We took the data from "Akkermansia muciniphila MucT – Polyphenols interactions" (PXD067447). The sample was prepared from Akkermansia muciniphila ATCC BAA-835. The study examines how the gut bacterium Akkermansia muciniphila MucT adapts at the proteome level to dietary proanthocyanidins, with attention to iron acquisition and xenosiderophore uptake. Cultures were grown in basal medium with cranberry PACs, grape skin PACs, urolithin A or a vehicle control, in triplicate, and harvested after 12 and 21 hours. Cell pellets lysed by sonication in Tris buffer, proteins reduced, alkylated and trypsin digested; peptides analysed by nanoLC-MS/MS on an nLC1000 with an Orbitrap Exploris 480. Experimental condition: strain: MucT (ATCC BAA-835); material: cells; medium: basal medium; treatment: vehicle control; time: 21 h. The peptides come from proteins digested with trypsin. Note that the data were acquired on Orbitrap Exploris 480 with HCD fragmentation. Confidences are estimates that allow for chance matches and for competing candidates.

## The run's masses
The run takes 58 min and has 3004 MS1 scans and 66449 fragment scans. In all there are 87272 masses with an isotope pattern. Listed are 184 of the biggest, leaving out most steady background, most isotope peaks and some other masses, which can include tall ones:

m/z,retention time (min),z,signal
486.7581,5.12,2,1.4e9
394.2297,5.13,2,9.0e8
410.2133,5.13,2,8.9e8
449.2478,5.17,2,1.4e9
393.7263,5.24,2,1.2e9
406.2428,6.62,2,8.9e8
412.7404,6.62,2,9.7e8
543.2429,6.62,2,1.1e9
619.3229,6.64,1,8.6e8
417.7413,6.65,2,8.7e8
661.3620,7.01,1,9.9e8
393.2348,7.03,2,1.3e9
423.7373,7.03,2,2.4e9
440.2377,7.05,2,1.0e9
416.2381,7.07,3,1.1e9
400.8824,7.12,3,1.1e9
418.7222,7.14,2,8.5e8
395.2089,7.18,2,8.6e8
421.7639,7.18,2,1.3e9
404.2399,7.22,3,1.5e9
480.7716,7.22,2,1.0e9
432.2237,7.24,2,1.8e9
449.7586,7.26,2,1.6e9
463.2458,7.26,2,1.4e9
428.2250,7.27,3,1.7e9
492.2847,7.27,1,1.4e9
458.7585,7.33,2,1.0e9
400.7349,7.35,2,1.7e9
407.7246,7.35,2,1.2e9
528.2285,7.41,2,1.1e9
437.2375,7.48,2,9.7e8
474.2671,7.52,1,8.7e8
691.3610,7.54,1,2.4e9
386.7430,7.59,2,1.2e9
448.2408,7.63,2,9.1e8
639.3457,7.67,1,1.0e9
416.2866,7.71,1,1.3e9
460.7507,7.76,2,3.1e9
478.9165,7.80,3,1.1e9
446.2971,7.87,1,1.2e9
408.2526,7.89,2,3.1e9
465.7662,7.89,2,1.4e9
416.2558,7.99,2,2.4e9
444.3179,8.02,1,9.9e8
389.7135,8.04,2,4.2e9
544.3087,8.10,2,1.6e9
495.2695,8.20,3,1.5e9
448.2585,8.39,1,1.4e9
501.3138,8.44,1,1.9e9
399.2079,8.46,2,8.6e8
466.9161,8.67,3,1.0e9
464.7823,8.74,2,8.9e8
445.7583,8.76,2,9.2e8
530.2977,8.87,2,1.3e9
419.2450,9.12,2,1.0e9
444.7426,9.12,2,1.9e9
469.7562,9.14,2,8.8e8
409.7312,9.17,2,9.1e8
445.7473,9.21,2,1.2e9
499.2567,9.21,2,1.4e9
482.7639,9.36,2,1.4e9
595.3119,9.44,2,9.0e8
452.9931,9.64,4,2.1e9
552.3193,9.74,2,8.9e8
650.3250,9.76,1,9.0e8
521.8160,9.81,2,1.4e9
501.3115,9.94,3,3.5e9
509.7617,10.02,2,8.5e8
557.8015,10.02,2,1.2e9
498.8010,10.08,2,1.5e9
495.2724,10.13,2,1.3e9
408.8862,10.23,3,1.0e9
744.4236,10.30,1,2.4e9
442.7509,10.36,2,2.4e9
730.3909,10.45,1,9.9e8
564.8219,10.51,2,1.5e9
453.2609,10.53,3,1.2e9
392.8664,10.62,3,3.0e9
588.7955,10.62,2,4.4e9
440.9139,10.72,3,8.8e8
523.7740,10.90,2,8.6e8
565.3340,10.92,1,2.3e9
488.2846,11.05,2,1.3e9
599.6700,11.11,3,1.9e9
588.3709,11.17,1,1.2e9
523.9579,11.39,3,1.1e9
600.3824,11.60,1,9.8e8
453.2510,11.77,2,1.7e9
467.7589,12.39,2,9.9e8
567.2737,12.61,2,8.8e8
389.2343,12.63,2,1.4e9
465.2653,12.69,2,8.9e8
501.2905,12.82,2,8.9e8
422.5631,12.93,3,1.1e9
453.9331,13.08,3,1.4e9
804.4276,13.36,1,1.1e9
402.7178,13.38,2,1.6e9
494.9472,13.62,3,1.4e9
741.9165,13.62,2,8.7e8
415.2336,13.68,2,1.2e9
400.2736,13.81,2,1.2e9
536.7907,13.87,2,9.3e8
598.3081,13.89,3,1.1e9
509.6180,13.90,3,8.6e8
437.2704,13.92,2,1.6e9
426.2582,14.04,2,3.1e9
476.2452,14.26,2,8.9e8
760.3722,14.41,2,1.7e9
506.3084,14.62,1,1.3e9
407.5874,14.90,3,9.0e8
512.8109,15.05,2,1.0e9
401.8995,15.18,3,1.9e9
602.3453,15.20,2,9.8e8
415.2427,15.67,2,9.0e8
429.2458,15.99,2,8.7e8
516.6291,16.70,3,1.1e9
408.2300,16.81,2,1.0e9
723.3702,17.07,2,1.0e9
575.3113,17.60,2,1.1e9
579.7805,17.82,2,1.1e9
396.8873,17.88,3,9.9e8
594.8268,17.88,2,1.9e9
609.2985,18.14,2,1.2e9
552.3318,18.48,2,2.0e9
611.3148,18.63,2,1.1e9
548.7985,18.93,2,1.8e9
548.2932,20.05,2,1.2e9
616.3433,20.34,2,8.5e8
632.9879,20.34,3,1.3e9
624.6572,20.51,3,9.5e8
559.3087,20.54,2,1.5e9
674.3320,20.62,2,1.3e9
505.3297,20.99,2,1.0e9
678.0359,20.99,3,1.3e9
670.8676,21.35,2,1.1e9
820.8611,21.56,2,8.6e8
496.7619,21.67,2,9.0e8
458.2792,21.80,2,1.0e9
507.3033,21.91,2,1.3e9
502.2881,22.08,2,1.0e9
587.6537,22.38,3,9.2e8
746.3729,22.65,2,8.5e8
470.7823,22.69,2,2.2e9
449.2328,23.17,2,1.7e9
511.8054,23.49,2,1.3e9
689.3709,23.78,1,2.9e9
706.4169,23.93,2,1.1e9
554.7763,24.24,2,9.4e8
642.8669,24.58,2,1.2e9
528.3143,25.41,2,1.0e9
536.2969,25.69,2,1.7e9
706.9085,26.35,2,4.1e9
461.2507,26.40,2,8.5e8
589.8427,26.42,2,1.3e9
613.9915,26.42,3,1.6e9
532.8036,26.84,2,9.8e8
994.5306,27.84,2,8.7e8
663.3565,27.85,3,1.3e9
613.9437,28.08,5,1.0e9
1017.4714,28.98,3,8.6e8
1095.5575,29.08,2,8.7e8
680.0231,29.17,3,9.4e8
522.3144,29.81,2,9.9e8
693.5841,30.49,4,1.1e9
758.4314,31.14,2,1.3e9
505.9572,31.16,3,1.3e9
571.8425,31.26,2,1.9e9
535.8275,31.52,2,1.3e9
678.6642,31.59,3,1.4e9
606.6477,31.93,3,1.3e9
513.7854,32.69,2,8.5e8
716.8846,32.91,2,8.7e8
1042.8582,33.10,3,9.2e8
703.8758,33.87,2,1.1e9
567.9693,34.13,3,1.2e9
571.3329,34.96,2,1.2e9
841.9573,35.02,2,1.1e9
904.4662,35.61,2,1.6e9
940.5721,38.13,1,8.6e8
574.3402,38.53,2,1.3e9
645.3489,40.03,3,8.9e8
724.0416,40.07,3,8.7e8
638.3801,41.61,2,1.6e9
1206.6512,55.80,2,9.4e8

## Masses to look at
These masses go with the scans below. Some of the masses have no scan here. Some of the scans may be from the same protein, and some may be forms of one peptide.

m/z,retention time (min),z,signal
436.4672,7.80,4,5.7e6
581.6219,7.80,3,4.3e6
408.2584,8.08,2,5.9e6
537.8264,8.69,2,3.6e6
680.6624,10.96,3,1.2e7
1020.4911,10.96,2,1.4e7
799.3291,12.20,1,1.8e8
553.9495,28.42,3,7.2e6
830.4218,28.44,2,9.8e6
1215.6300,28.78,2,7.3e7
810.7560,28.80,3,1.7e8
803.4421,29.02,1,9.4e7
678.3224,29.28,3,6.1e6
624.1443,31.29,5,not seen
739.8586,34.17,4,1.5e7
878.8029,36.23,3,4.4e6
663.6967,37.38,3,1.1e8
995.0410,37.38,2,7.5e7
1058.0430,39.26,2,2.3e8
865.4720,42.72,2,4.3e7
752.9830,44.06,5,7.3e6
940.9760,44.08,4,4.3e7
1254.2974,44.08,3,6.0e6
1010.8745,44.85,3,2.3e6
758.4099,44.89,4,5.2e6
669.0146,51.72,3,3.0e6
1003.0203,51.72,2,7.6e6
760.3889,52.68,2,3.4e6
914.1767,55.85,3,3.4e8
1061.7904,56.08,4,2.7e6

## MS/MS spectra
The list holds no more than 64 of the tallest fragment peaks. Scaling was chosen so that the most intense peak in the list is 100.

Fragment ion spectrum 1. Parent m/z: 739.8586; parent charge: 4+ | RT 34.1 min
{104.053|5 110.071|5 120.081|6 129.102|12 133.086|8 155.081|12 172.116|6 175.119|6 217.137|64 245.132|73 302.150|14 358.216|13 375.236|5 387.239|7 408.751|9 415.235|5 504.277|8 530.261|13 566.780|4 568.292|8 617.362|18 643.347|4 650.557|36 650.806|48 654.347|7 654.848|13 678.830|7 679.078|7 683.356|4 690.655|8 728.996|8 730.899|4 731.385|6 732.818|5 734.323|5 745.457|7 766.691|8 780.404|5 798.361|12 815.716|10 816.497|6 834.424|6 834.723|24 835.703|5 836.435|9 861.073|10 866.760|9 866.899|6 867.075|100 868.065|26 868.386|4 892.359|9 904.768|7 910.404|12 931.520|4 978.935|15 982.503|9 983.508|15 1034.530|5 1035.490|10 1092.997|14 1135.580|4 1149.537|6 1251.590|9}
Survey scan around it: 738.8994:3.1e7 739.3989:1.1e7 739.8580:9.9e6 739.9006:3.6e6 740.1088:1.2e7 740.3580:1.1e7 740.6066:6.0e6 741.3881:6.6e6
Peak labels:
* 175.12 = y1
* 375.24 = y3
* 504.28 = y4
* 617.36 = y5
* 745.46 = y6
* 816.50 = y7
* 408.75 = y7^2
* 931.52 = y8
* 1034.53 = y9
* 1135.58 = y10
* 568.29 = y10^2
* 798.36 = y16^2
* 866.90 = y17^2
* 910.40 = y18^2
* 978.94 = y19^2
* 690.66 = y20^3
* 1093.00 = y21^2
* 729.00 = y21^3
* 1149.54 = y22^2
* 766.69 = y22^3
* 815.72 = y23^3
* 1251.59 = y24^2
* 834.72 = y24^3
* 867.08 = y25^3
* 650.56 = y25^4
* 904.77 = y26^3
* 678.83 = y26^4
* 245.13 = b2
* 358.22 = b3
* 217.14 = a2
* 155.08 = internal-PG
* 302.15 = internal-PGF
* 415.24 = internal-LPGF
* 530.26 = internal-PGFID
* 643.35 = internal-PGFIDI
* 104.05 = imm. M
* 110.07 = imm. H
* 120.08 = imm. F
* 650.81 = y25^4 13C
* 679.08 = y26^4 13C
Candidate: MLLPGFIDIHSHGAGGCDTCDAKLESLR (99%)

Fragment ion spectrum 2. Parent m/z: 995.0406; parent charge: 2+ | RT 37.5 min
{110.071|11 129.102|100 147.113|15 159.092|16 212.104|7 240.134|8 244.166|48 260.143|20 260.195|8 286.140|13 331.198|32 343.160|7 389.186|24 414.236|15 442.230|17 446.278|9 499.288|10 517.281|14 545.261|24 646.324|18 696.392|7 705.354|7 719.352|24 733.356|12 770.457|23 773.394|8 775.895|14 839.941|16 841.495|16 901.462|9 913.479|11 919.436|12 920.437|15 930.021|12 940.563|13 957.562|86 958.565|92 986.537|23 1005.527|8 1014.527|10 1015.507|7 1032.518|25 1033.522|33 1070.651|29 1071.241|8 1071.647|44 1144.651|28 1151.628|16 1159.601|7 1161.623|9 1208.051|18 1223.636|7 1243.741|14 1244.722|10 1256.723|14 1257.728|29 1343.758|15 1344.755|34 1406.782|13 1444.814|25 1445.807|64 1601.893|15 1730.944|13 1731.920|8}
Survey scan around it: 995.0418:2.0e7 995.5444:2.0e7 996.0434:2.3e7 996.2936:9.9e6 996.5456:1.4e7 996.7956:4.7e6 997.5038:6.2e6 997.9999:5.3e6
Peak labels:
* 147.11 = y1
* 244.17 = y2
* 331.20 = y3
* 957.56 = y9
* 1070.65 = y10
* 1256.72 = y11
* 1343.76 = y12
* 1444.81 = y13
* 260.14 = b2
* 389.19 = b3
* 646.32 = b6
* 733.36 = b7
* 919.44 = b8
* 1032.52 = b9
* 129.10 = y1-18
* 913.48 = b17-17^2
* 286.14 = internal-EGV
* 414.24 = internal-KEGV
* 159.09 = imm. W
* 958.57 = y9 13C
Candidate: MKEGVTSWLPTTLTLSPK (99%)
Probably co-isolated: KAAEVGQELSASHELKPIAQETQKYVGFVAPNLWIK, charge 4, m/z 995.79; its peaks: y2 260.20, y3 446.28, b5 499.29, y6 770.46, y7 841.50, y8 940.56, y10 1144.65, y12 1406.78

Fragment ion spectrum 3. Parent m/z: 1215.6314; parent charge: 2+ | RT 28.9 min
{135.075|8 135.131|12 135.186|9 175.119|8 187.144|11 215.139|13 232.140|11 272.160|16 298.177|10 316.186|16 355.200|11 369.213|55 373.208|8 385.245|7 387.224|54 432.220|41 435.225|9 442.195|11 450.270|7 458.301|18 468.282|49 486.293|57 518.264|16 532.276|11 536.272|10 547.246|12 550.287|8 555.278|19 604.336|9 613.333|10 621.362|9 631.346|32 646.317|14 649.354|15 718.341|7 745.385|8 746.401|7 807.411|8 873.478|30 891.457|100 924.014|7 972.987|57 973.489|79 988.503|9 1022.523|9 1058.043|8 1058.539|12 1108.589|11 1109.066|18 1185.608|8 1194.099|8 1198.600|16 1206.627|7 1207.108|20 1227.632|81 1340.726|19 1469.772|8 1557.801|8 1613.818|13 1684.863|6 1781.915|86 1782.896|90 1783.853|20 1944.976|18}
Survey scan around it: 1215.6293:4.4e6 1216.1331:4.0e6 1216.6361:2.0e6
Peak labels:
* 175.12 = y1
* 232.14 = y2
* 432.22 = y4
* 547.25 = y5
* 646.32 = y6
* 745.39 = y7
* 873.48 = y8
* 988.50 = y9
* 1227.63 = y12
* 1340.73 = y13
* 1469.77 = y14
* 1613.82 = y16
* 807.41 = y16^2
* 1684.86 = y17
* 1781.92 = y18
* 891.46 = y18^2
* 1944.98 = y19
* 972.99 = y19^2
* 1022.52 = y20^2
* 1058.04 = y21^2
* 215.14 = b2
* 316.19 = b3
* 387.22 = b4
* 486.29 = b5
* 649.35 = b6
* 746.40 = b7
* 1557.80 = b16
* 298.18 = b3-18
* 369.21 = b4-18
* 468.28 = b5-18
* 631.35 = b6-18
* 1185.61 = b12-18
* 187.14 = a2
* 458.30 = a5
* 621.36 = a6
* 1206.63 = parent-18^2
* 1207.11 = parent-17^2
* 272.16 = internal-TAV
* 385.25 = internal-ITAV
* 435.23 = internal-TAVY
* 442.20 = internal-PAGSE
* 555.28 = internal-PAGSEL
* 973.49 = y19^2 13C
* 1058.54 = y21^2 13C
Candidate: TITAVYPAGSELPAADKVVDAEGR (99%)

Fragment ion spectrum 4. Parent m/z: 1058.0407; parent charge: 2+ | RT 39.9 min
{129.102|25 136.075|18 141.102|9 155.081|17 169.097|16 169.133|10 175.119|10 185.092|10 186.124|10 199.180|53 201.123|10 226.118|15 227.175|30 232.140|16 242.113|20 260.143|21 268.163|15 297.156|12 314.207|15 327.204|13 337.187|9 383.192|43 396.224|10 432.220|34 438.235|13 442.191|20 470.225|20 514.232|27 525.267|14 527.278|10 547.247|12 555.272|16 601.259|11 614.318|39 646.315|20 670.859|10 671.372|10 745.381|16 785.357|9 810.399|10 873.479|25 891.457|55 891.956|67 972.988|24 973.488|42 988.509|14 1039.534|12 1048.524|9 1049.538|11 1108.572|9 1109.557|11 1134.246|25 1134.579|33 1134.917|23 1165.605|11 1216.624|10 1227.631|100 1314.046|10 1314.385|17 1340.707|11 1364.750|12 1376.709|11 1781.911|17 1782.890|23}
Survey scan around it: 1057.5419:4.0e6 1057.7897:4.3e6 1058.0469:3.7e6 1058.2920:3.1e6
Relative to scan 3, this peptide measures about 315.18 Da lighter. The peaks in common include that scan's y7, y8, y9, y12, y13, y18, y18^2 and y19^2.
Peak labels:
* 175.12 = y1
* 232.14 = y2
* 432.22 = y4
* 547.25 = y5
* 745.38 = y7
* 873.48 = y8
* 988.51 = y9
* 1227.63 = y12
* 614.32 = y12^2
* 1340.71 = y13
* 670.86 = y13^2
* 1781.91 = y18
* 891.46 = y18^2
* 972.99 = y19^2
* 646.32 = b7
* 1109.56 = b12-18
* 1049.54 = parent-17^2
* 226.12 = internal-PAG
* 442.19 = internal-PAGSE
* 136.08 = imm. Y
* 891.96 = y18^2 13C
* 973.49 = y19^2 13C
Candidate: AVYPAGSELPAADKVVDAEGR (99%)

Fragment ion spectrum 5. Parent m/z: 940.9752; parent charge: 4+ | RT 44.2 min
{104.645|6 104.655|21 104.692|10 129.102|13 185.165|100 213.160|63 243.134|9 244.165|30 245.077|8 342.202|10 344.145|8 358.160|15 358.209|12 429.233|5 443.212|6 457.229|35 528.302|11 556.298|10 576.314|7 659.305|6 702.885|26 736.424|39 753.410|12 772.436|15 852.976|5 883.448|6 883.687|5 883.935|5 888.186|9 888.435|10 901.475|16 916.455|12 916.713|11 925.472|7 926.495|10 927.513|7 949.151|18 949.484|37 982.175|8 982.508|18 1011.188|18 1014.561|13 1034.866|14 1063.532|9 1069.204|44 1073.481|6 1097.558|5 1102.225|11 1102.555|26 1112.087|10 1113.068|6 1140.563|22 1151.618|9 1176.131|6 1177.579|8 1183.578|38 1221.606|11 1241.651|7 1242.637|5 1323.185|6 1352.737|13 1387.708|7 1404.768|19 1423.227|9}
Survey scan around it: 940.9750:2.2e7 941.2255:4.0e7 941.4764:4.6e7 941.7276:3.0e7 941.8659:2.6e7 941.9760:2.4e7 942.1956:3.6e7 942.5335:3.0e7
Peak labels:
* 244.17 = y2
* 358.21 = y3
* 772.44 = y7
* 901.48 = y8
* 1014.56 = y9
* 1151.62 = y10
* 576.31 = y10^2
* 1404.77 = y13
* 702.89 = y13^2
* 753.41 = y14^2
* 852.98 = y16^2
* 1112.09 = y20^2
* 1176.13 = y21^2
* 1241.65 = y22^2
* 1323.19 = y23^2
* 1387.71 = y24^2
* 925.47 = y24^3
* 1423.23 = y25^2
* 949.15 = y25^3
* 982.18 = y26^3
* 1011.19 = y27^3
* 1034.87 = y28^3
* 1069.20 = y29^3
* 1102.23 = y30^3
* 1140.56 = y31^3
* 1183.58 = y32^3
* 213.16 = b2
* 342.20 = b3
* 457.23 = b4
* 556.30 = b5
* 659.31 = b6
* 916.46 = b9
* 129.10 = y1-18
* 982.51 = y18-17^2
* 185.17 = a2
* 429.23 = a4
* 528.30 = a5
* 243.13 = internal-LE
* 245.08 = internal-ED
* 344.15 = internal-EDV
* 358.16 = internal-LED
* 949.48 = y25^3 13C
* 1102.56 = y30^3 13C
Candidate: VLEDVCASVAEYMKNQEFAKTPGVHLEGPFINPK (99%)

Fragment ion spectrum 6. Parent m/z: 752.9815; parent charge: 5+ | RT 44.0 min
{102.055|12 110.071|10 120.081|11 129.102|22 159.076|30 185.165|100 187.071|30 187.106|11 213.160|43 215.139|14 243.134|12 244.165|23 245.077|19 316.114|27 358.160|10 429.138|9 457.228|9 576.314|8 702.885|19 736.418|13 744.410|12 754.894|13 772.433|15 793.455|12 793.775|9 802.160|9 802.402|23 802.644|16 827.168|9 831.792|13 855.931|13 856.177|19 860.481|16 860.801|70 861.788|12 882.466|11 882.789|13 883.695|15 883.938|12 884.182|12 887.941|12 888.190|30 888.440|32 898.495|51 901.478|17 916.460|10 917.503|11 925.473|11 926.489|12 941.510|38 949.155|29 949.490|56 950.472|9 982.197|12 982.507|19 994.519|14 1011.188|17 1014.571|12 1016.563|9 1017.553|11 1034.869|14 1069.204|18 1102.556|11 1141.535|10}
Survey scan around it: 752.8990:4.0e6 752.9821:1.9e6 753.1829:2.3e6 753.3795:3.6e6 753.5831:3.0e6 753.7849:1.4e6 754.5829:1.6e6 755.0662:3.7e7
Same neutral mass as scan 5, in a different charge state and at about the same time. Shared peaks include scan 5's y9, y10^2, y13^2, y24^3, y25^3, y27^3, y28^3 and y29^3.
Peak labels:
* 244.17 = y2
* 772.43 = y7
* 901.48 = y8
* 1014.57 = y9
* 576.31 = y10^2
* 702.89 = y13^2
* 882.47 = y23^3
* 925.47 = y24^3
* 949.16 = y25^3
* 1011.19 = y27^3
* 1034.87 = y28^3
* 1069.20 = y29^3
* 213.16 = b2
* 457.23 = b4
* 916.46 = b9
* 129.10 = y1-18
* 744.41 = y14-18^2
* 917.50 = y17-18^2
* 982.51 = y18-17^2
* 185.17 = a2
* 358.16 = internal-LED
* 102.06 = imm. E
* 110.07 = imm. H
* 120.08 = imm. F
* 949.49 = y25^3 13C
Candidate: VLEDVCASVAEYMKNQEFAKTPGVHLEGPFINPK (90%)

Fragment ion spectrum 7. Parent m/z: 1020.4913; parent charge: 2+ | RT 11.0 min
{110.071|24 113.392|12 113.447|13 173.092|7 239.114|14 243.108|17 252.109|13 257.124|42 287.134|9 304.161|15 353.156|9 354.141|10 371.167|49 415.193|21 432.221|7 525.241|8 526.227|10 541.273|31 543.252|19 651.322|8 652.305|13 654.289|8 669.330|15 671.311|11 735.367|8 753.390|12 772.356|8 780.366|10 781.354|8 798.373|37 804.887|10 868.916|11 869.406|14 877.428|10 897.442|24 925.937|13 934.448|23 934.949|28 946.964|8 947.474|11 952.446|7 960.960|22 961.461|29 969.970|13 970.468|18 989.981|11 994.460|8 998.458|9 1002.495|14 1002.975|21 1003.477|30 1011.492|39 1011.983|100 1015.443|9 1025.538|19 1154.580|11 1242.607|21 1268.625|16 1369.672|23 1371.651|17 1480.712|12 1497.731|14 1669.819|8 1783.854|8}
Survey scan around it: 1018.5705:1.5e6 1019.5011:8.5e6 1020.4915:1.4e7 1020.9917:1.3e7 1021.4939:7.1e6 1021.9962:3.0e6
Peak labels:
* 257.12 = y2
* 371.17 = y3
* 541.27 = y5
* 669.33 = y6
* 798.37 = y7
* 897.44 = y8
* 1025.54 = y9
* 1154.58 = y10
* 1268.63 = y11
* 1369.67 = y12
* 1497.73 = y13
* 877.43 = y15^2
* 934.45 = y16^2
* 969.97 = y17^2
* 173.09 = b2
* 287.13 = b3
* 415.19 = b4
* 543.25 = b5
* 671.31 = b6
* 772.36 = b7
* 1015.44 = b9
* 1242.61 = b11
* 1371.65 = b12
* 1669.82 = b15
* 1783.85 = b16
* 960.96 = b17^2
* 239.11 = y2-18
* 353.16 = y3-18
* 354.14 = y3-17
* 651.32 = y6-18
* 652.31 = y6-17
* 780.37 = y7-18
* 781.35 = y7-17
* 1480.71 = y13-17
* 804.89 = y14-17^2
* 868.92 = y15-17^2
* 925.94 = y16-17^2
* 961.46 = y17-17^2
* 525.24 = b5-18
* 526.23 = b5-17
* 654.29 = b6-17
* 952.45 = b17-17^2
* 1011.49 = parent-18^2
* 1011.98 = parent-17^2
* 243.11 = internal-NQ
* 252.11 = internal-NH
* 110.07 = imm. H
* 934.95 = y16^2 13C
* 970.47 = y17^2 13C
Candidate: TANQQQTNEKVEQGINHT (99%)

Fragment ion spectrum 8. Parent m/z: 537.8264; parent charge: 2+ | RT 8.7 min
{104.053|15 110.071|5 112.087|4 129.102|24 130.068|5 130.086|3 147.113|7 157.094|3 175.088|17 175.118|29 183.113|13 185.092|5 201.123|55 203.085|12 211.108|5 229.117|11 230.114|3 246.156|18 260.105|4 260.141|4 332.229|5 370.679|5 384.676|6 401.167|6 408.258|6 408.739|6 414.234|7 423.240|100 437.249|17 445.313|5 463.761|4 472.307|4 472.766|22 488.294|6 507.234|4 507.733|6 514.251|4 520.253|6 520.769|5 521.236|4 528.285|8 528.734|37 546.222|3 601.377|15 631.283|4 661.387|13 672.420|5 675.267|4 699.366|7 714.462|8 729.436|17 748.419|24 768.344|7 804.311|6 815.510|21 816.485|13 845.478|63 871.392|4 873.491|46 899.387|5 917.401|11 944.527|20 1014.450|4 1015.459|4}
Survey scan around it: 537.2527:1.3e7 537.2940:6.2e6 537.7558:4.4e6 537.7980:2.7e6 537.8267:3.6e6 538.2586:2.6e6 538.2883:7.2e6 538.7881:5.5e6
Peak labels:
* 175.12 = y1
* 246.16 = y2
* 488.29 = y4
* 601.38 = y5
* 714.46 = y6
* 815.51 = y7
* 408.26 = y7^2
* 472.31 = y8^2
* 260.14 = b2
* 104.05 = imm. M
* 112.09 = imm. R-17
Candidate: MKTLIKNAR (99%)
Probably co-isolated: EVPSSEIGKK, charge 2, m/z 537.30; its peaks: y1 147.11, b2 229.12, y3 332.23, y4 445.31, y6 661.39, y7 748.42, y8 845.48

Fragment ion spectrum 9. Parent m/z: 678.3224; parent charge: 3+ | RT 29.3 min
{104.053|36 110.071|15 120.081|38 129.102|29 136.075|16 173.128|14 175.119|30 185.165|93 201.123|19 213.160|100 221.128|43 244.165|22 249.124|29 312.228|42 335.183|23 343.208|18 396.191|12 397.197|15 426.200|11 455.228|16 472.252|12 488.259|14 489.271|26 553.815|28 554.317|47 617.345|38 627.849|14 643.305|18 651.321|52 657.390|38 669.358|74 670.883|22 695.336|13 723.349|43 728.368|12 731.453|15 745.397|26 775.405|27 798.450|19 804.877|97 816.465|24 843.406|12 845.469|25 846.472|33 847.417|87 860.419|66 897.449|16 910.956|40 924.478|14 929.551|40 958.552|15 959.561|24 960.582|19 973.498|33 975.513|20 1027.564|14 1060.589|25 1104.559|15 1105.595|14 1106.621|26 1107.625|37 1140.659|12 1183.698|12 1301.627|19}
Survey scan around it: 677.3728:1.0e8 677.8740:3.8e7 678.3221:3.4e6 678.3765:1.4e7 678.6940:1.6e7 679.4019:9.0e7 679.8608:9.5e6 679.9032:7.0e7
Peak labels:
* 244.17 = y2
* 669.36 = y6
* 335.18 = y6^2
* 897.45 = y8
* 643.31 = b5
* 129.10 = y1-18
* 104.05 = imm. M
* 110.07 = imm. H
* 120.08 = imm. F
Candidate: MNFHLSFTTGNNPEQAPK (60%)
Probably co-isolated: VIVIYGSPNDKPFMEPAR, charge 3, m/z 678.35; its peaks: y1 175.12, b2 213.16, b3 312.23, y3 343.21, y4 472.25, y7 847.42, y8 975.51, y11 1301.63

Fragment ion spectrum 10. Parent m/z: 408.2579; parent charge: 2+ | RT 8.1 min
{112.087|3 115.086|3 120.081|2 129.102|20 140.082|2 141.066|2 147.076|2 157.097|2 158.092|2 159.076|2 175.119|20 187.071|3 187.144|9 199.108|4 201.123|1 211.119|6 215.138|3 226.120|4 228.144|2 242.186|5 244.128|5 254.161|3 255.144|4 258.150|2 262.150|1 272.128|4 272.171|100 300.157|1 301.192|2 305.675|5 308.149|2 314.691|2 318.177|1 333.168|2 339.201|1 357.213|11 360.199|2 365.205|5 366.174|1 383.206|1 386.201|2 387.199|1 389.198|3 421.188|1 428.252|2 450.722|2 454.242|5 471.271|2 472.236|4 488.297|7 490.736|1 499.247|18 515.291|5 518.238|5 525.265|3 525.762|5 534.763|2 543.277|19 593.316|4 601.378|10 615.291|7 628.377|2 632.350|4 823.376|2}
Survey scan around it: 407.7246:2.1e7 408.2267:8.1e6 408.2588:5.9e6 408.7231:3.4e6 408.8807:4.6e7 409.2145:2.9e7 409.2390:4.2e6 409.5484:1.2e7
Relative to scan 8, this peptide measures about 259.14 Da lighter. The peaks in common include that scan's y1, y4 and y5.
Peak labels:
* 175.12 = y1
* 360.20 = y3
* 488.30 = y4
* 601.38 = y5
* 301.19 = y5^2
* 215.14 = b2
* 158.09 = y1-17
* 228.14 = y2-18
* 471.27 = y4-17
* 187.14 = a2
* 112.09 = imm. R-17
Candidate: TLIKNAR (95%)
Probably co-isolated: ADIKDPR, charge 2, m/z 407.72; its peaks: b2 187.07, y2 272.17, b3 300.16, y3 387.20, b4 428.25, y4 515.29, b5 543.28, y5 628.38

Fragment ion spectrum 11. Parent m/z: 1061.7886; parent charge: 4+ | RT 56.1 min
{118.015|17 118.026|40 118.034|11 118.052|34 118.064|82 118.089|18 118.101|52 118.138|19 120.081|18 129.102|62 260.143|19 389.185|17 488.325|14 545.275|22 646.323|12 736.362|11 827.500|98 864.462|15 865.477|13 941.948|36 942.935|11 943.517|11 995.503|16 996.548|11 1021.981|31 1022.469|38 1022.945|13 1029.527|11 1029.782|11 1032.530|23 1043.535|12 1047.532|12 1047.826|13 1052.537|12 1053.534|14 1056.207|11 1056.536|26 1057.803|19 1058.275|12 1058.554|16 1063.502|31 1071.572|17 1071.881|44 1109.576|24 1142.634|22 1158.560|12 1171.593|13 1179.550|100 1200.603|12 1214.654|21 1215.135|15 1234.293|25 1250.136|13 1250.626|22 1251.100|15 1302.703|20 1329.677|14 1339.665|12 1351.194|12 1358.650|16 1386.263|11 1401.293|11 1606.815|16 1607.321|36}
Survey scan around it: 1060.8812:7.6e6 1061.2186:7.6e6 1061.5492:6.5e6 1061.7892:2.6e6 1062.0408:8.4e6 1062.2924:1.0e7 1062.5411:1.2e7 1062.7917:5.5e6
Relative to scan 2, this peptide measures about 2255.06 Da heavier. Shared peaks include scan 2's b2, b3, b6 and b9.
Peak labels:
* 736.36 = y6
* 864.46 = y7
* 995.50 = y8
* 1158.56 = y9
* 1358.65 = y11
* 1606.82 = y29^2
* 260.14 = b2
* 389.19 = b3
* 545.28 = b5
* 646.32 = b6
* 1032.53 = b9
* 1029.53 = b29^3
* 129.10 = y1-18
* 1022.47 = y18-18^2
* 1022.95 = y18-17^2
* 120.08 = imm. F
* 1607.32 = y29^2 13C
Candidate: MKEGVTSWLPTTLTLSPKVLEDVCASVAEYMKNQEFAK (90%)

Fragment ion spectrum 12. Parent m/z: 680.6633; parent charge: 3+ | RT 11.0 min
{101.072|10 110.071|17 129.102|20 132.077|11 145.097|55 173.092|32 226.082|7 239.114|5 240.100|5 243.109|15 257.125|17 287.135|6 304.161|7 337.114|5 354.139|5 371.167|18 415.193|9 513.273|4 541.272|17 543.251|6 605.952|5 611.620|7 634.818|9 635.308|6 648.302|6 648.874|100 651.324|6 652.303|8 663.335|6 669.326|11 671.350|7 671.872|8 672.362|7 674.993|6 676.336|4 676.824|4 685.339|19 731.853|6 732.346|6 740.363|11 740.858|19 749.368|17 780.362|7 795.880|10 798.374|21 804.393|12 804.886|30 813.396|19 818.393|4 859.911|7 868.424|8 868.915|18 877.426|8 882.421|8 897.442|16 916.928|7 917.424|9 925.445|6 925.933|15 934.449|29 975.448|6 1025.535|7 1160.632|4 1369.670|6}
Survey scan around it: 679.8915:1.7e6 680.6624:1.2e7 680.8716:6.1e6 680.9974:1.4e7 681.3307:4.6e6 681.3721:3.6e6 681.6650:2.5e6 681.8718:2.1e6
Same neutral mass as scan 7, at another charge and at about the same time. Shared peaks include that scan's y5, y6, y7, y8, y9, y12, y15^2 and y16^2.
Peak labels:
* 257.13 = y2
* 371.17 = y3
* 541.27 = y5
* 669.33 = y6
* 798.37 = y7
* 897.44 = y8
* 1025.54 = y9
* 513.27 = y9^2
* 634.82 = y11^2
* 1369.67 = y12
* 685.34 = y12^2
* 749.37 = y13^2
* 813.40 = y14^2
* 877.43 = y15^2
* 934.45 = y16^2
* 173.09 = b2
* 287.14 = b3
* 415.19 = b4
* 543.25 = b5
* 239.11 = y2-18
* 354.14 = y3-17
* 651.32 = y6-18
* 652.30 = y6-17
* 780.36 = y7-18
* 676.34 = y12-18^2
* 676.82 = y12-17^2
* 740.36 = y13-18^2
* 740.86 = y13-17^2
* 804.39 = y14-18^2
* 804.89 = y14-17^2
* 868.42 = y15-18^2
* 868.92 = y15-17^2
* 925.45 = y16-18^2
* 925.93 = y16-17^2
* 145.10 = a2
* 674.99 = parent-17^3
* 243.11 = internal-NQ
* 110.07 = imm. H
Candidate: TANQQQTNEKVEQGINHT (99%)

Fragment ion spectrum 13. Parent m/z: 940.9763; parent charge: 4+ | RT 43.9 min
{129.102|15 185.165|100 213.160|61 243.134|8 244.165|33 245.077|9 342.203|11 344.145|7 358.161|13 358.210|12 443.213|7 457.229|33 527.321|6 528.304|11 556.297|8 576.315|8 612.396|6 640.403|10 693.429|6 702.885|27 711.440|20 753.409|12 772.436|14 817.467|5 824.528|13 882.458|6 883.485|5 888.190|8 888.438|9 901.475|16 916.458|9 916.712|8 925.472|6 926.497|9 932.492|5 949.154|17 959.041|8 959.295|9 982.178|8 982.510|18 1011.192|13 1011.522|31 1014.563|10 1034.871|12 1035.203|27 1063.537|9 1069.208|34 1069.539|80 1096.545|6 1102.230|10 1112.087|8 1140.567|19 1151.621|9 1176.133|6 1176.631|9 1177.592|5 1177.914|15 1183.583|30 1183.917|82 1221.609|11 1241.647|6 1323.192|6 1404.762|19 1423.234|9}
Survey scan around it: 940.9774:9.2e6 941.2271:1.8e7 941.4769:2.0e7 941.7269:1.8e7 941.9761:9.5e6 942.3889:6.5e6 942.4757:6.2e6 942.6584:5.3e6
The same precursor as scan 5 and at about the same time. The peaks in common include scan 5's y25^3, y26^3, y27^3, y28^3, y29^3, y30^3, y31^3 and y32^3.
Peak labels:
* 244.17 = y2
* 358.21 = y3
* 772.44 = y7
* 901.48 = y8
* 1014.56 = y9
* 1151.62 = y10
* 576.32 = y10^2
* 1404.76 = y13
* 702.89 = y13^2
* 753.41 = y14^2
* 817.47 = y15^2
* 926.50 = y17^2
* 1112.09 = y20^2
* 1176.13 = y21^2
* 1241.65 = y22^2
* 1323.19 = y23^2
* 882.46 = y23^3
* 925.47 = y24^3
* 1423.23 = y25^2
* 949.15 = y25^3
* 982.18 = y26^3
* 1011.19 = y27^3
* 1034.87 = y28^3
* 1069.21 = y29^3
* 1102.23 = y30^3
* 1140.57 = y31^3
* 1183.58 = y32^3
* 213.16 = b2
* 342.20 = b3
* 457.23 = b4
* 556.30 = b5
* 916.46 = b9
* 129.10 = y1-18
* 883.49 = y8-18
* 982.51 = y18-17^2
* 185.17 = a2
* 528.30 = a5
* 243.13 = internal-LE
* 245.08 = internal-ED
* 344.15 = internal-EDV
* 358.16 = internal-LED
* 1011.52 = y27^3 13C
* 1035.20 = y28^3 13C
* 1069.54 = y29^3 13C
* 1176.63 = y21^2 13C
* 1183.92 = y32^3 13C
Candidate: VLEDVCASVAEYMKNQEFAKTPGVHLEGPFINPK (99%)

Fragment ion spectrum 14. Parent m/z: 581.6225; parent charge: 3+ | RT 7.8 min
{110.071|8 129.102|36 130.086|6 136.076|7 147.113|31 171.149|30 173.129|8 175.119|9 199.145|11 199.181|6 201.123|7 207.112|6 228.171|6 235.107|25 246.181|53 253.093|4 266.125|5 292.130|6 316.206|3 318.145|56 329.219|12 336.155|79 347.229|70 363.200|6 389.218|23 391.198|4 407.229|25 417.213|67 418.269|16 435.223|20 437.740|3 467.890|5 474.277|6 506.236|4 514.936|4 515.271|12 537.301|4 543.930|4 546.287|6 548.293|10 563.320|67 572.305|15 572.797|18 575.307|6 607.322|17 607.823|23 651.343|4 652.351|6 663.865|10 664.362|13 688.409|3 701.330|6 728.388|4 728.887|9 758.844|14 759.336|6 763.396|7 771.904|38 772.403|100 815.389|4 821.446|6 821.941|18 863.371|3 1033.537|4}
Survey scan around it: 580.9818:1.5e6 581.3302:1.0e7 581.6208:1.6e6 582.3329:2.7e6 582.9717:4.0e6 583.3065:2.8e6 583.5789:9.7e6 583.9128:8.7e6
Peak labels:
* 175.12 = y1
* 688.41 = y5
* 701.33 = y12^2
* 467.89 = y12^3
* 758.84 = y13^2
* 506.24 = y13^3
* 815.39 = y14^2
* 543.93 = y14^3
* 199.18 = a2
* 110.07 = imm. H
Candidate: IIDHDGDASMEQKKR (90%)

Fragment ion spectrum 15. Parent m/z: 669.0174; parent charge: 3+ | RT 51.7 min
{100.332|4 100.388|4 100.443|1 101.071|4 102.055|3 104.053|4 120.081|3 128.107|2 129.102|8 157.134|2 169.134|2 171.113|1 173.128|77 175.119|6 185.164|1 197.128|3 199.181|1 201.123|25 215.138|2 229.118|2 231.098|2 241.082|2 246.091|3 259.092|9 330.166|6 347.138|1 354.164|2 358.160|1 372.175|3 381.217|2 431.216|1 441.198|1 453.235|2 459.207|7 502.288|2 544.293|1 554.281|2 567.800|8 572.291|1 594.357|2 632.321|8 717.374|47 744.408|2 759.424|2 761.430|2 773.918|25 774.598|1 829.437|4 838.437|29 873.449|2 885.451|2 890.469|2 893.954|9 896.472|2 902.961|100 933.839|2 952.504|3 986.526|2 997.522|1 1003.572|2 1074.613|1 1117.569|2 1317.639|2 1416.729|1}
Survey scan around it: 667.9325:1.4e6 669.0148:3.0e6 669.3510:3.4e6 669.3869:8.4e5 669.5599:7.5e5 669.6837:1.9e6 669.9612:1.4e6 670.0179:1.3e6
Peak labels:
* 175.12 = y1
* 761.43 = y6
* 381.22 = y6^2
* 890.47 = y7
* 567.80 = y9^2
* 632.32 = y10^2
* 717.37 = y12^2
* 773.92 = y13^2
* 838.44 = y14^2
* 902.96 = y15^2
* 201.12 = b2
* 330.17 = b3
* 459.21 = b4
* 572.29 = b5
* 873.45 = y7-17
* 986.53 = y8-17
* 1117.57 = y9-17
* 1317.64 = y11-17
* 829.44 = y14-18^2
* 893.95 = y15-18^2
* 441.20 = b4-18
* 554.28 = b5-18
* 173.13 = a2
* 431.22 = a4
* 171.11 = internal-VA
* 229.12 = internal-VE
* 231.10 = internal-ET
* 241.08 = internal-EE-18
* 259.09 = internal-EE
* 354.16 = internal-EEI-18
* 358.16 = internal-VEE
* 372.18 = internal-EEI
* 102.06 = imm. E
* 104.05 = imm. M
Candidate: TVEEIVAEMLETRLSER (99%)

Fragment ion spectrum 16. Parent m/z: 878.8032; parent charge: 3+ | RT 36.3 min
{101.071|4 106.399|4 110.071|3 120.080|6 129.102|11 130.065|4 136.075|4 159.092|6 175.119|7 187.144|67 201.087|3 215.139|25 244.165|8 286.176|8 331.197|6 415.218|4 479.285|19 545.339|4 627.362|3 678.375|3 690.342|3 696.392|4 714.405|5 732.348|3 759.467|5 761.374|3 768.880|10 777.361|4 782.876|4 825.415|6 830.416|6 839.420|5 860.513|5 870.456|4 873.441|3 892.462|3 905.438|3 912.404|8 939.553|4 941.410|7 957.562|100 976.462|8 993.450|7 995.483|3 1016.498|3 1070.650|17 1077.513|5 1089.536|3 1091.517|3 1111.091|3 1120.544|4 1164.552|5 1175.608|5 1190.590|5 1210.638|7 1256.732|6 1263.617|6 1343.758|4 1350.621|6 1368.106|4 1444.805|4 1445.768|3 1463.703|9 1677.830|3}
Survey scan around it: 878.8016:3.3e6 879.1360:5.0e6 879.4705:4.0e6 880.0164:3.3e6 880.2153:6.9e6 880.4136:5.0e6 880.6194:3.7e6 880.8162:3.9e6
Against scan 2, the neutral mass is about 645.32 Da heavier. The peaks in common include scan 2's y2, y3, y9, y10, y11, y12 and y13. Shifted by that mass: scan 2's b9 to 1677.83 (b15 here).
Peak labels:
* 244.17 = y2
* 331.20 = y3
* 759.47 = y7
* 860.51 = y8
* 957.56 = y9
* 479.29 = y9^2
* 1070.65 = y10
* 1256.73 = y11
* 1343.76 = y12
* 1444.81 = y13
* 1210.64 = y22^2
* 215.14 = b2
* 286.18 = b3
* 415.22 = b4
* 777.36 = b7
* 1091.52 = b10
* 1190.59 = b11
* 782.88 = b14^2
* 1677.83 = b15
* 839.42 = b15^2
* 129.10 = y1-18
* 939.55 = y9-18
* 1016.50 = b9-18
* 830.42 = b15-18^2
* 187.14 = a2
* 201.09 = internal-AE
* 159.09 = imm. W
Candidate: TIAECKMKEGVTSWLPTTLTLSPK (99%)

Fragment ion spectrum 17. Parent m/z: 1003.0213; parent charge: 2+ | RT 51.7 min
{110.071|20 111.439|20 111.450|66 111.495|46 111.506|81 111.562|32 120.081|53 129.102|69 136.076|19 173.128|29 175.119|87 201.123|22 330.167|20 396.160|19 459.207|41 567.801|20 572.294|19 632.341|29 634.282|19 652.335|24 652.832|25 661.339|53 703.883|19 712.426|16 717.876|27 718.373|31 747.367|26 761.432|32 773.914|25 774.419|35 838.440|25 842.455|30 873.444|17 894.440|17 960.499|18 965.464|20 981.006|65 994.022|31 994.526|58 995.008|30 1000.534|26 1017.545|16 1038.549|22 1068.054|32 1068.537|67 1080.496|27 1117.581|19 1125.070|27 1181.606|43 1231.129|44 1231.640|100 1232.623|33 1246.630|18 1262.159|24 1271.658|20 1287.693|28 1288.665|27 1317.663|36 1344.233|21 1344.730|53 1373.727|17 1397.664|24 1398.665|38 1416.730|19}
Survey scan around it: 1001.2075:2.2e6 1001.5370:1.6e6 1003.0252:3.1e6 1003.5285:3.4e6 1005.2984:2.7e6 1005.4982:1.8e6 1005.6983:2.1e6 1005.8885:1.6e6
Same neutral mass as scan 15, at another charge and at about the same time. The peaks in common include scan 15's b3, b4, b5, y1, y6, y9^2, y13^2 and y14^2.
Peak labels:
* 175.12 = y1
* 761.43 = y6
* 567.80 = y9^2
* 773.91 = y13^2
* 838.44 = y14^2
* 201.12 = b2
* 330.17 = b3
* 459.21 = b4
* 572.29 = b5
* 873.44 = y7-17
* 1117.58 = y9-17
* 1317.66 = y11-17
* 1416.73 = y12-17
* 894.44 = y15-17^2
* 173.13 = a2
* 994.02 = parent-18^2
* 774.42 = y13^2 13C
* 994.53 = parent-18^2 13C
Candidate: TVEEIVAEMLETRLSER (90%)

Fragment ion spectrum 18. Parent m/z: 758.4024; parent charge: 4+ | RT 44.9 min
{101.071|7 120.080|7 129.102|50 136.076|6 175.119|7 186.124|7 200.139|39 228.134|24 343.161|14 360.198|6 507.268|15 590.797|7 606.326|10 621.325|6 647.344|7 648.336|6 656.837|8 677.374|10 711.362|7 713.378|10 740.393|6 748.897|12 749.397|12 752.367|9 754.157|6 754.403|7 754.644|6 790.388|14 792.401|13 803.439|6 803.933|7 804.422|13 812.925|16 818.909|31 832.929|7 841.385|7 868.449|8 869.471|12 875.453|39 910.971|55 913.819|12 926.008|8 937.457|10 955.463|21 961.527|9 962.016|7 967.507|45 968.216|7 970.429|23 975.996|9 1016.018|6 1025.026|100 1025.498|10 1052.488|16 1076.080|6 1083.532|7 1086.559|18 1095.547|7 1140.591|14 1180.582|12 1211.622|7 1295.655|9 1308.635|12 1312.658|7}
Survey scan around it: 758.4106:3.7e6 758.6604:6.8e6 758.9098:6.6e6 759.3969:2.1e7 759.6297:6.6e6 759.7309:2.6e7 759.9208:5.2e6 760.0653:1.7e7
Peak labels:
* 175.12 = y1
* 360.20 = y4
* 507.27 = y5
* 677.37 = y7
* 792.40 = y8
* 955.46 = y9
* 1140.59 = y11
* 1211.62 = y12
* 1312.66 = y13
* 656.84 = y13^2
* 713.38 = y14^2
* 748.90 = y15^2
* 812.93 = y16^2
* 869.47 = y17^2
* 926.01 = y18^2
* 961.53 = y19^2
* 1076.08 = y21^2
* 913.82 = y26^3
* 621.33 = b5
* 752.37 = b6
* 647.34 = b11^2
* 803.44 = b14^2
* 937.46 = y9-18
* 804.42 = y16-17^2
* 754.16 = parent-17^4
* 101.07 = imm. Q
* 120.08 = imm. F
* 136.08 = imm. Y
* 749.40 = y15^2 13C
* 754.40 = parent-17^4 13C
Candidate: KYTDIMKTQALIQALTAGKYDAVFGGAR (90%)
Probably co-isolated: NLDLALSQIQKDFGENAIMR, charge 3, m/z 759.39; its peaks: b2 228.13, b3 343.16, y7 790.39, y9 1052.49, y10 1180.58, y11 1308.64

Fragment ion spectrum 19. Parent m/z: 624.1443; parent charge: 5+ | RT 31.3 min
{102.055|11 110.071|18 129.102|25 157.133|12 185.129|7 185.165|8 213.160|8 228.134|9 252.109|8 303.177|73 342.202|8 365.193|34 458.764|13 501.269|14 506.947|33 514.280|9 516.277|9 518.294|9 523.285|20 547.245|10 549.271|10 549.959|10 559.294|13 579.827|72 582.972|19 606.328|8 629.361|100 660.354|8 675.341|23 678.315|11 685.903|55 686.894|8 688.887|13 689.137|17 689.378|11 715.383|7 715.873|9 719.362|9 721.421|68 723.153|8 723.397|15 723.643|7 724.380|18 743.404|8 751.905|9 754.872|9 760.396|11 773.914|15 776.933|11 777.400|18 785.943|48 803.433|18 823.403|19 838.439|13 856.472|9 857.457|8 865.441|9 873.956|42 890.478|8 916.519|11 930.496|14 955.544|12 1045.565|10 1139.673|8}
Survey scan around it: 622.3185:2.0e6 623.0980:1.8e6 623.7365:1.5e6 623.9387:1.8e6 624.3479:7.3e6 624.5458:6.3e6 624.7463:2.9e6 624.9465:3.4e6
Peak labels: no assignments
Candidate: unassigned

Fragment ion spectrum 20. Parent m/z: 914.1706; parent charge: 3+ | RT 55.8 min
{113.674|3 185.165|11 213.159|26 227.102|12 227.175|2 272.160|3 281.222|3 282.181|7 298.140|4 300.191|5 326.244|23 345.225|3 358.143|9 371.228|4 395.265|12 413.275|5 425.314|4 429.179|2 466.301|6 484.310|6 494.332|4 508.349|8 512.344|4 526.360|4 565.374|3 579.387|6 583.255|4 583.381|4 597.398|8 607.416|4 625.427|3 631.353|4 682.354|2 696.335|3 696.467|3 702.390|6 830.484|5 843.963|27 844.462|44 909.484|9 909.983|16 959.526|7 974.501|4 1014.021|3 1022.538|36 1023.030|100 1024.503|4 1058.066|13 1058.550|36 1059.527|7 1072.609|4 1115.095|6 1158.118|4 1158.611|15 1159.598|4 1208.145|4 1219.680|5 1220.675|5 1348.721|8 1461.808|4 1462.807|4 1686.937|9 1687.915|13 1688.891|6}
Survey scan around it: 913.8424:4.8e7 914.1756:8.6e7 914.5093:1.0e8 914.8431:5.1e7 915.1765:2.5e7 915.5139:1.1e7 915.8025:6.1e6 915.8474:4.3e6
Peak labels:
* 345.23 = y3
* 631.35 = y6
* 702.39 = y7
* 830.48 = y8
* 959.53 = y9
* 1072.61 = y10
* 1219.68 = y11
* 1348.72 = y12
* 1461.81 = y13
* 843.96 = y16^2
* 909.48 = y17^2
* 1022.54 = y19^2
* 1158.12 = y22^2
* 213.16 = b2
* 326.24 = b3
* 425.31 = b4
* 512.34 = b5
* 625.43 = b6
* 696.47 = b7
* 1014.02 = y19-17^2
* 494.33 = b5-18
* 607.42 = b6-18
* 185.17 = a2
* 272.16 = internal-SLA
* 282.18 = internal-LAP
* 298.14 = internal-APE
* 300.19 = internal-LVS
* 358.14 = internal-PEM
* 371.23 = internal-IEK
* 413.28 = internal-LLVS
* 429.18 = internal-APEM
* 583.26 = internal-PEMPGA
* 844.46 = y16^2 13C
* 909.98 = y17^2 13C
* 1158.61 = y22^2 13C
* 1220.68 = y11 13C
* 1462.81 = y13 13C
Candidate: VLLVSLAPEMPGAIEFIEKATANGIR at M+1 (90%)

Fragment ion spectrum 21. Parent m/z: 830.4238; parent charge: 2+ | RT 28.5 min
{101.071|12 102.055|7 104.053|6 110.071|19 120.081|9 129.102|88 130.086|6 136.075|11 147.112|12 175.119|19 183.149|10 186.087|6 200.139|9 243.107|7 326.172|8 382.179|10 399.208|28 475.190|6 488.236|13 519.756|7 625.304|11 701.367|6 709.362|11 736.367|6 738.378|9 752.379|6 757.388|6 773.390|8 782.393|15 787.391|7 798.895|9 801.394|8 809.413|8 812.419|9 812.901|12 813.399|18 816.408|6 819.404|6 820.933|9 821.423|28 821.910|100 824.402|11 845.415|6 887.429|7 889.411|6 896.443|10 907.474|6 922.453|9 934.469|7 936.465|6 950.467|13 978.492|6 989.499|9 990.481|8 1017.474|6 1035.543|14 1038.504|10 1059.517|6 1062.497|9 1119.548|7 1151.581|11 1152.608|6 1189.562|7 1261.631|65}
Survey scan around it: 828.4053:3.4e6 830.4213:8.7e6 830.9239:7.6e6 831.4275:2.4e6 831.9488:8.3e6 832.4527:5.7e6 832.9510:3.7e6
Peak labels:
* 175.12 = y1
* 736.37 = y6
* 922.45 = y7
* 1035.54 = y8
* 1261.63 = y10
* 709.36 = y11^2
* 773.39 = y12^2
* 243.11 = b2
* 399.21 = b3
* 625.30 = b5
* 738.38 = b6
* 1038.50 = b8
* 519.76 = b8^2
* 1151.58 = b9
* 382.18 = b3-17
* 821.42 = parent-18^2
* 821.91 = parent-17^2
* 101.07 = imm. Q
* 102.06 = imm. E
* 136.08 = imm. Y
Candidate: NQRPELWNIYNGR (99%)

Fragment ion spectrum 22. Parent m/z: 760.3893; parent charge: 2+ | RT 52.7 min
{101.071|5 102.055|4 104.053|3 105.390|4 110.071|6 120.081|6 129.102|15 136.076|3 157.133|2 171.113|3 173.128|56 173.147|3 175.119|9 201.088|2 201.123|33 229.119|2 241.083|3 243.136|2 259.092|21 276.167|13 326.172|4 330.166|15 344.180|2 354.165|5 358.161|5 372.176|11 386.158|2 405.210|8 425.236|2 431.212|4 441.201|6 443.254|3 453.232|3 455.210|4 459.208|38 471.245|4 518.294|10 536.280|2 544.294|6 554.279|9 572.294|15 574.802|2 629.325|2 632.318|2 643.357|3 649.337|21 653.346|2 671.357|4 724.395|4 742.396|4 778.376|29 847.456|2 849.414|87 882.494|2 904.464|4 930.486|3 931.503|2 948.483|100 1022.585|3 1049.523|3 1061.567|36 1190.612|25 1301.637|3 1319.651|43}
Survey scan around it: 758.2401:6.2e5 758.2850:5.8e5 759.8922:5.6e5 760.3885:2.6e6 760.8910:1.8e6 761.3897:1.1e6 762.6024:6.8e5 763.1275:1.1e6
Relative to scan 17, the neutral mass is about 485.26 Da lighter. Shared peaks include scan 17's b2, b3, b4, b5 and y1. Moved by the same mass: scan 17's y6 to 276.17 (y2 here).
Peak labels:
* 175.12 = y1
* 276.17 = y2
* 405.21 = y3
* 518.29 = y4
* 649.34 = y5
* 778.38 = y6
* 849.41 = y7
* 948.48 = y8
* 1061.57 = y9
* 1190.61 = y10
* 1319.65 = y11
* 201.12 = b2
* 330.17 = b3
* 459.21 = b4
* 572.29 = b5
* 671.36 = b6
* 742.40 = b7
* 1301.64 = y11-18
* 441.20 = b4-18
* 554.28 = b5-18
* 653.35 = b6-18
* 724.40 = b7-18
* 173.13 = a2
* 431.21 = a4
* 544.29 = a5
* 171.11 = internal-VA
* 201.09 = internal-AE
* 229.12 = internal-VE
* 241.08 = internal-EE-18
* 243.14 = internal-EI
* 259.09 = internal-EE
* 326.17 = internal-LET-18
* 344.18 = internal-LET
* 354.17 = internal-EEI-18
* 358.16 = internal-VEE
* 372.18 = internal-EEI
* 471.25 = internal-VEEI
* 102.06 = imm. E
* 104.05 = imm. M
Candidate: TVEEIVAEMLETR (99%)

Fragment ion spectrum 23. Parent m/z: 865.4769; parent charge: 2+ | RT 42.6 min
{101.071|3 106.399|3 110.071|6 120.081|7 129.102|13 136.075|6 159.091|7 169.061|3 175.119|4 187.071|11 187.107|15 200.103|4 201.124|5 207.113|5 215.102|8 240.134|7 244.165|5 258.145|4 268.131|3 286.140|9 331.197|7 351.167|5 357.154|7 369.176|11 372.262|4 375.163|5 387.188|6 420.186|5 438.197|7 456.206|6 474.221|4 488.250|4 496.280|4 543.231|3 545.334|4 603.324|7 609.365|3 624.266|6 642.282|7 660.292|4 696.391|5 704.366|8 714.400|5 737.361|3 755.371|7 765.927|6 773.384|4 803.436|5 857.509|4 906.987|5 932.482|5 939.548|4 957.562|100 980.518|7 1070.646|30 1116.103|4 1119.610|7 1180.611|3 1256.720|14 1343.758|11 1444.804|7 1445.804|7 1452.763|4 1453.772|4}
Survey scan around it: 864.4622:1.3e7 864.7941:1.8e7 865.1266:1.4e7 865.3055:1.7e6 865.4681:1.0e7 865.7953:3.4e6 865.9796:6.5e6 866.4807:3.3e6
Compared with scan 2, this peptide measures about 259.13 Da lighter. Shared peaks include that scan's y2, y3, y9, y10, y11, y12 and y13. Shifted by that mass: scan 2's b6 to 387.19 (b4 here), b7 to 474.22 (b5 here), b9 to 773.38 (b7 here).
Peak labels:
* 244.17 = y2
* 331.20 = y3
* 545.33 = y5
* 957.56 = y9
* 1070.65 = y10
* 1256.72 = y11
* 1343.76 = y12
* 1444.80 = y13
* 187.07 = b2
* 286.14 = b3
* 387.19 = b4
* 474.22 = b5
* 773.38 = b7
* 129.10 = y1-18
* 939.55 = y9-18
* 714.40 = y13-17^2
* 169.06 = b2-18
* 268.13 = b3-18
* 369.18 = b4-18
* 456.21 = b5-18
* 642.28 = b6-18
* 755.37 = b7-18
* 258.15 = a3
* 201.12 = internal-VT
* 357.15 = internal-TSW-18
* 375.16 = internal-TSW
* 488.25 = internal-TSWL
* 159.09 = imm. W
* 1445.80 = y13 13C
Candidate: EGVTSWLPTTLTLSPK (99%)

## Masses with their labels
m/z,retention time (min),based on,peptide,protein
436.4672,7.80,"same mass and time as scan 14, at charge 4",IIDHDGDASMEQKKR,cysD
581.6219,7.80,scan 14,IIDHDGDASMEQKKR,cysD
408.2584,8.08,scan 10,TLIKNAR,N-acetylglucosamine-6-phosphate deacetylase (B2UQP5)
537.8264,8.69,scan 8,MKTLIKNAR,N-acetylglucosamine-6-phosphate deacetylase (B2UQP5)
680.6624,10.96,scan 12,TANQQQTNEKVEQGINHT,Uncharacterized protein (B2UKR4)
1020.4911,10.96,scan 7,TANQQQTNEKVEQGINHT,Uncharacterized protein (B2UKR4)
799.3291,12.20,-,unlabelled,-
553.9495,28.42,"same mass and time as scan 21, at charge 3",NQRPELWNIYNGR,cysD
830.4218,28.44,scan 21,NQRPELWNIYNGR,cysD
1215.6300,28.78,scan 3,TITAVYPAGSELPAADKVVDAEGR,N-acetylglucosamine-6-phosphate deacetylase (B2UQP5)
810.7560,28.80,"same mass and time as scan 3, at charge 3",TITAVYPAGSELPAADKVVDAEGR,N-acetylglucosamine-6-phosphate deacetylase (B2UQP5)
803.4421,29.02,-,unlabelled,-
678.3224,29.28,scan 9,MNFHLSFTTGNNPEQAPK (uncertain),"Uncharacterized protein (B2UKR4), if the peptide is right"
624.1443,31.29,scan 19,unlabelled,-
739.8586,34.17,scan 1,MLLPGFIDIHSHGAGGCDTCDAKLESLR,N-acetylglucosamine-6-phosphate deacetylase (B2UQP5)
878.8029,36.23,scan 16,TIAECKMKEGVTSWLPTTLTLSPK,N-acetylglucosamine-6-phosphate deacetylase (B2UQP5)
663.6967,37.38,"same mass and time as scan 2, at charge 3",MKEGVTSWLPTTLTLSPK,N-acetylglucosamine-6-phosphate deacetylase (B2UQP5)
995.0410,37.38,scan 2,MKEGVTSWLPTTLTLSPK,N-acetylglucosamine-6-phosphate deacetylase (B2UQP5)
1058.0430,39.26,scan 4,AVYPAGSELPAADKVVDAEGR,N-acetylglucosamine-6-phosphate deacetylase (B2UQP5)
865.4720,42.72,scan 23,EGVTSWLPTTLTLSPK,N-acetylglucosamine-6-phosphate deacetylase (B2UQP5)
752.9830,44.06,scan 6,VLEDVCASVAEYMKNQEFAKTPGVHLEGPFINPK,N-acetylglucosamine-6-phosphate deacetylase (B2UQP5)
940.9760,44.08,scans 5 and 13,VLEDVCASVAEYMKNQEFAKTPGVHLEGPFINPK,N-acetylglucosamine-6-phosphate deacetylase (B2UQP5)
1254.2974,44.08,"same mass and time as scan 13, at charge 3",VLEDVCASVAEYMKNQEFAKTPGVHLEGPFINPK,N-acetylglucosamine-6-phosphate deacetylase (B2UQP5)
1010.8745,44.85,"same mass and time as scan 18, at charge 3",KYTDIMKTQALIQALTAGKYDAVFGGAR,cysD
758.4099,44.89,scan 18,KYTDIMKTQALIQALTAGKYDAVFGGAR,cysD
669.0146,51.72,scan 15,TVEEIVAEMLETRLSER,cysD
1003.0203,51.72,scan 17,TVEEIVAEMLETRLSER,cysD
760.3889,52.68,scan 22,TVEEIVAEMLETR,cysD
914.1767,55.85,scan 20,VLLVSLAPEMPGAIEFIEKATANGIR at M+1,N-acetylglucosamine-6-phosphate deacetylase (B2UQP5)
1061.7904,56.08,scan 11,MKEGVTSWLPTTLTLSPKVLEDVCASVAEYMKNQEFAK,N-acetylglucosamine-6-phosphate deacetylase (B2UQP5)

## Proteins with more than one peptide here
- Scans 1, 2, 3, 4, 5, 6, 8, 10, 11, 13, 16, 20 and 23: 11 peptides of N-acetylglucosamine-6-phosphate deacetylase (Amuc_0948, B2UQP5). These scans cover residues 1-9, 28-137 and 164-189 of its 382 residues.
- Scans 14, 15, 17, 18, 21 and 22: 5 peptides of Sulfate adenylyltransferase subunit 2 (cysD, B2URN8). These scans cover residues 110-137, 163-175, 265-281 and 285-299 of its 303 residues.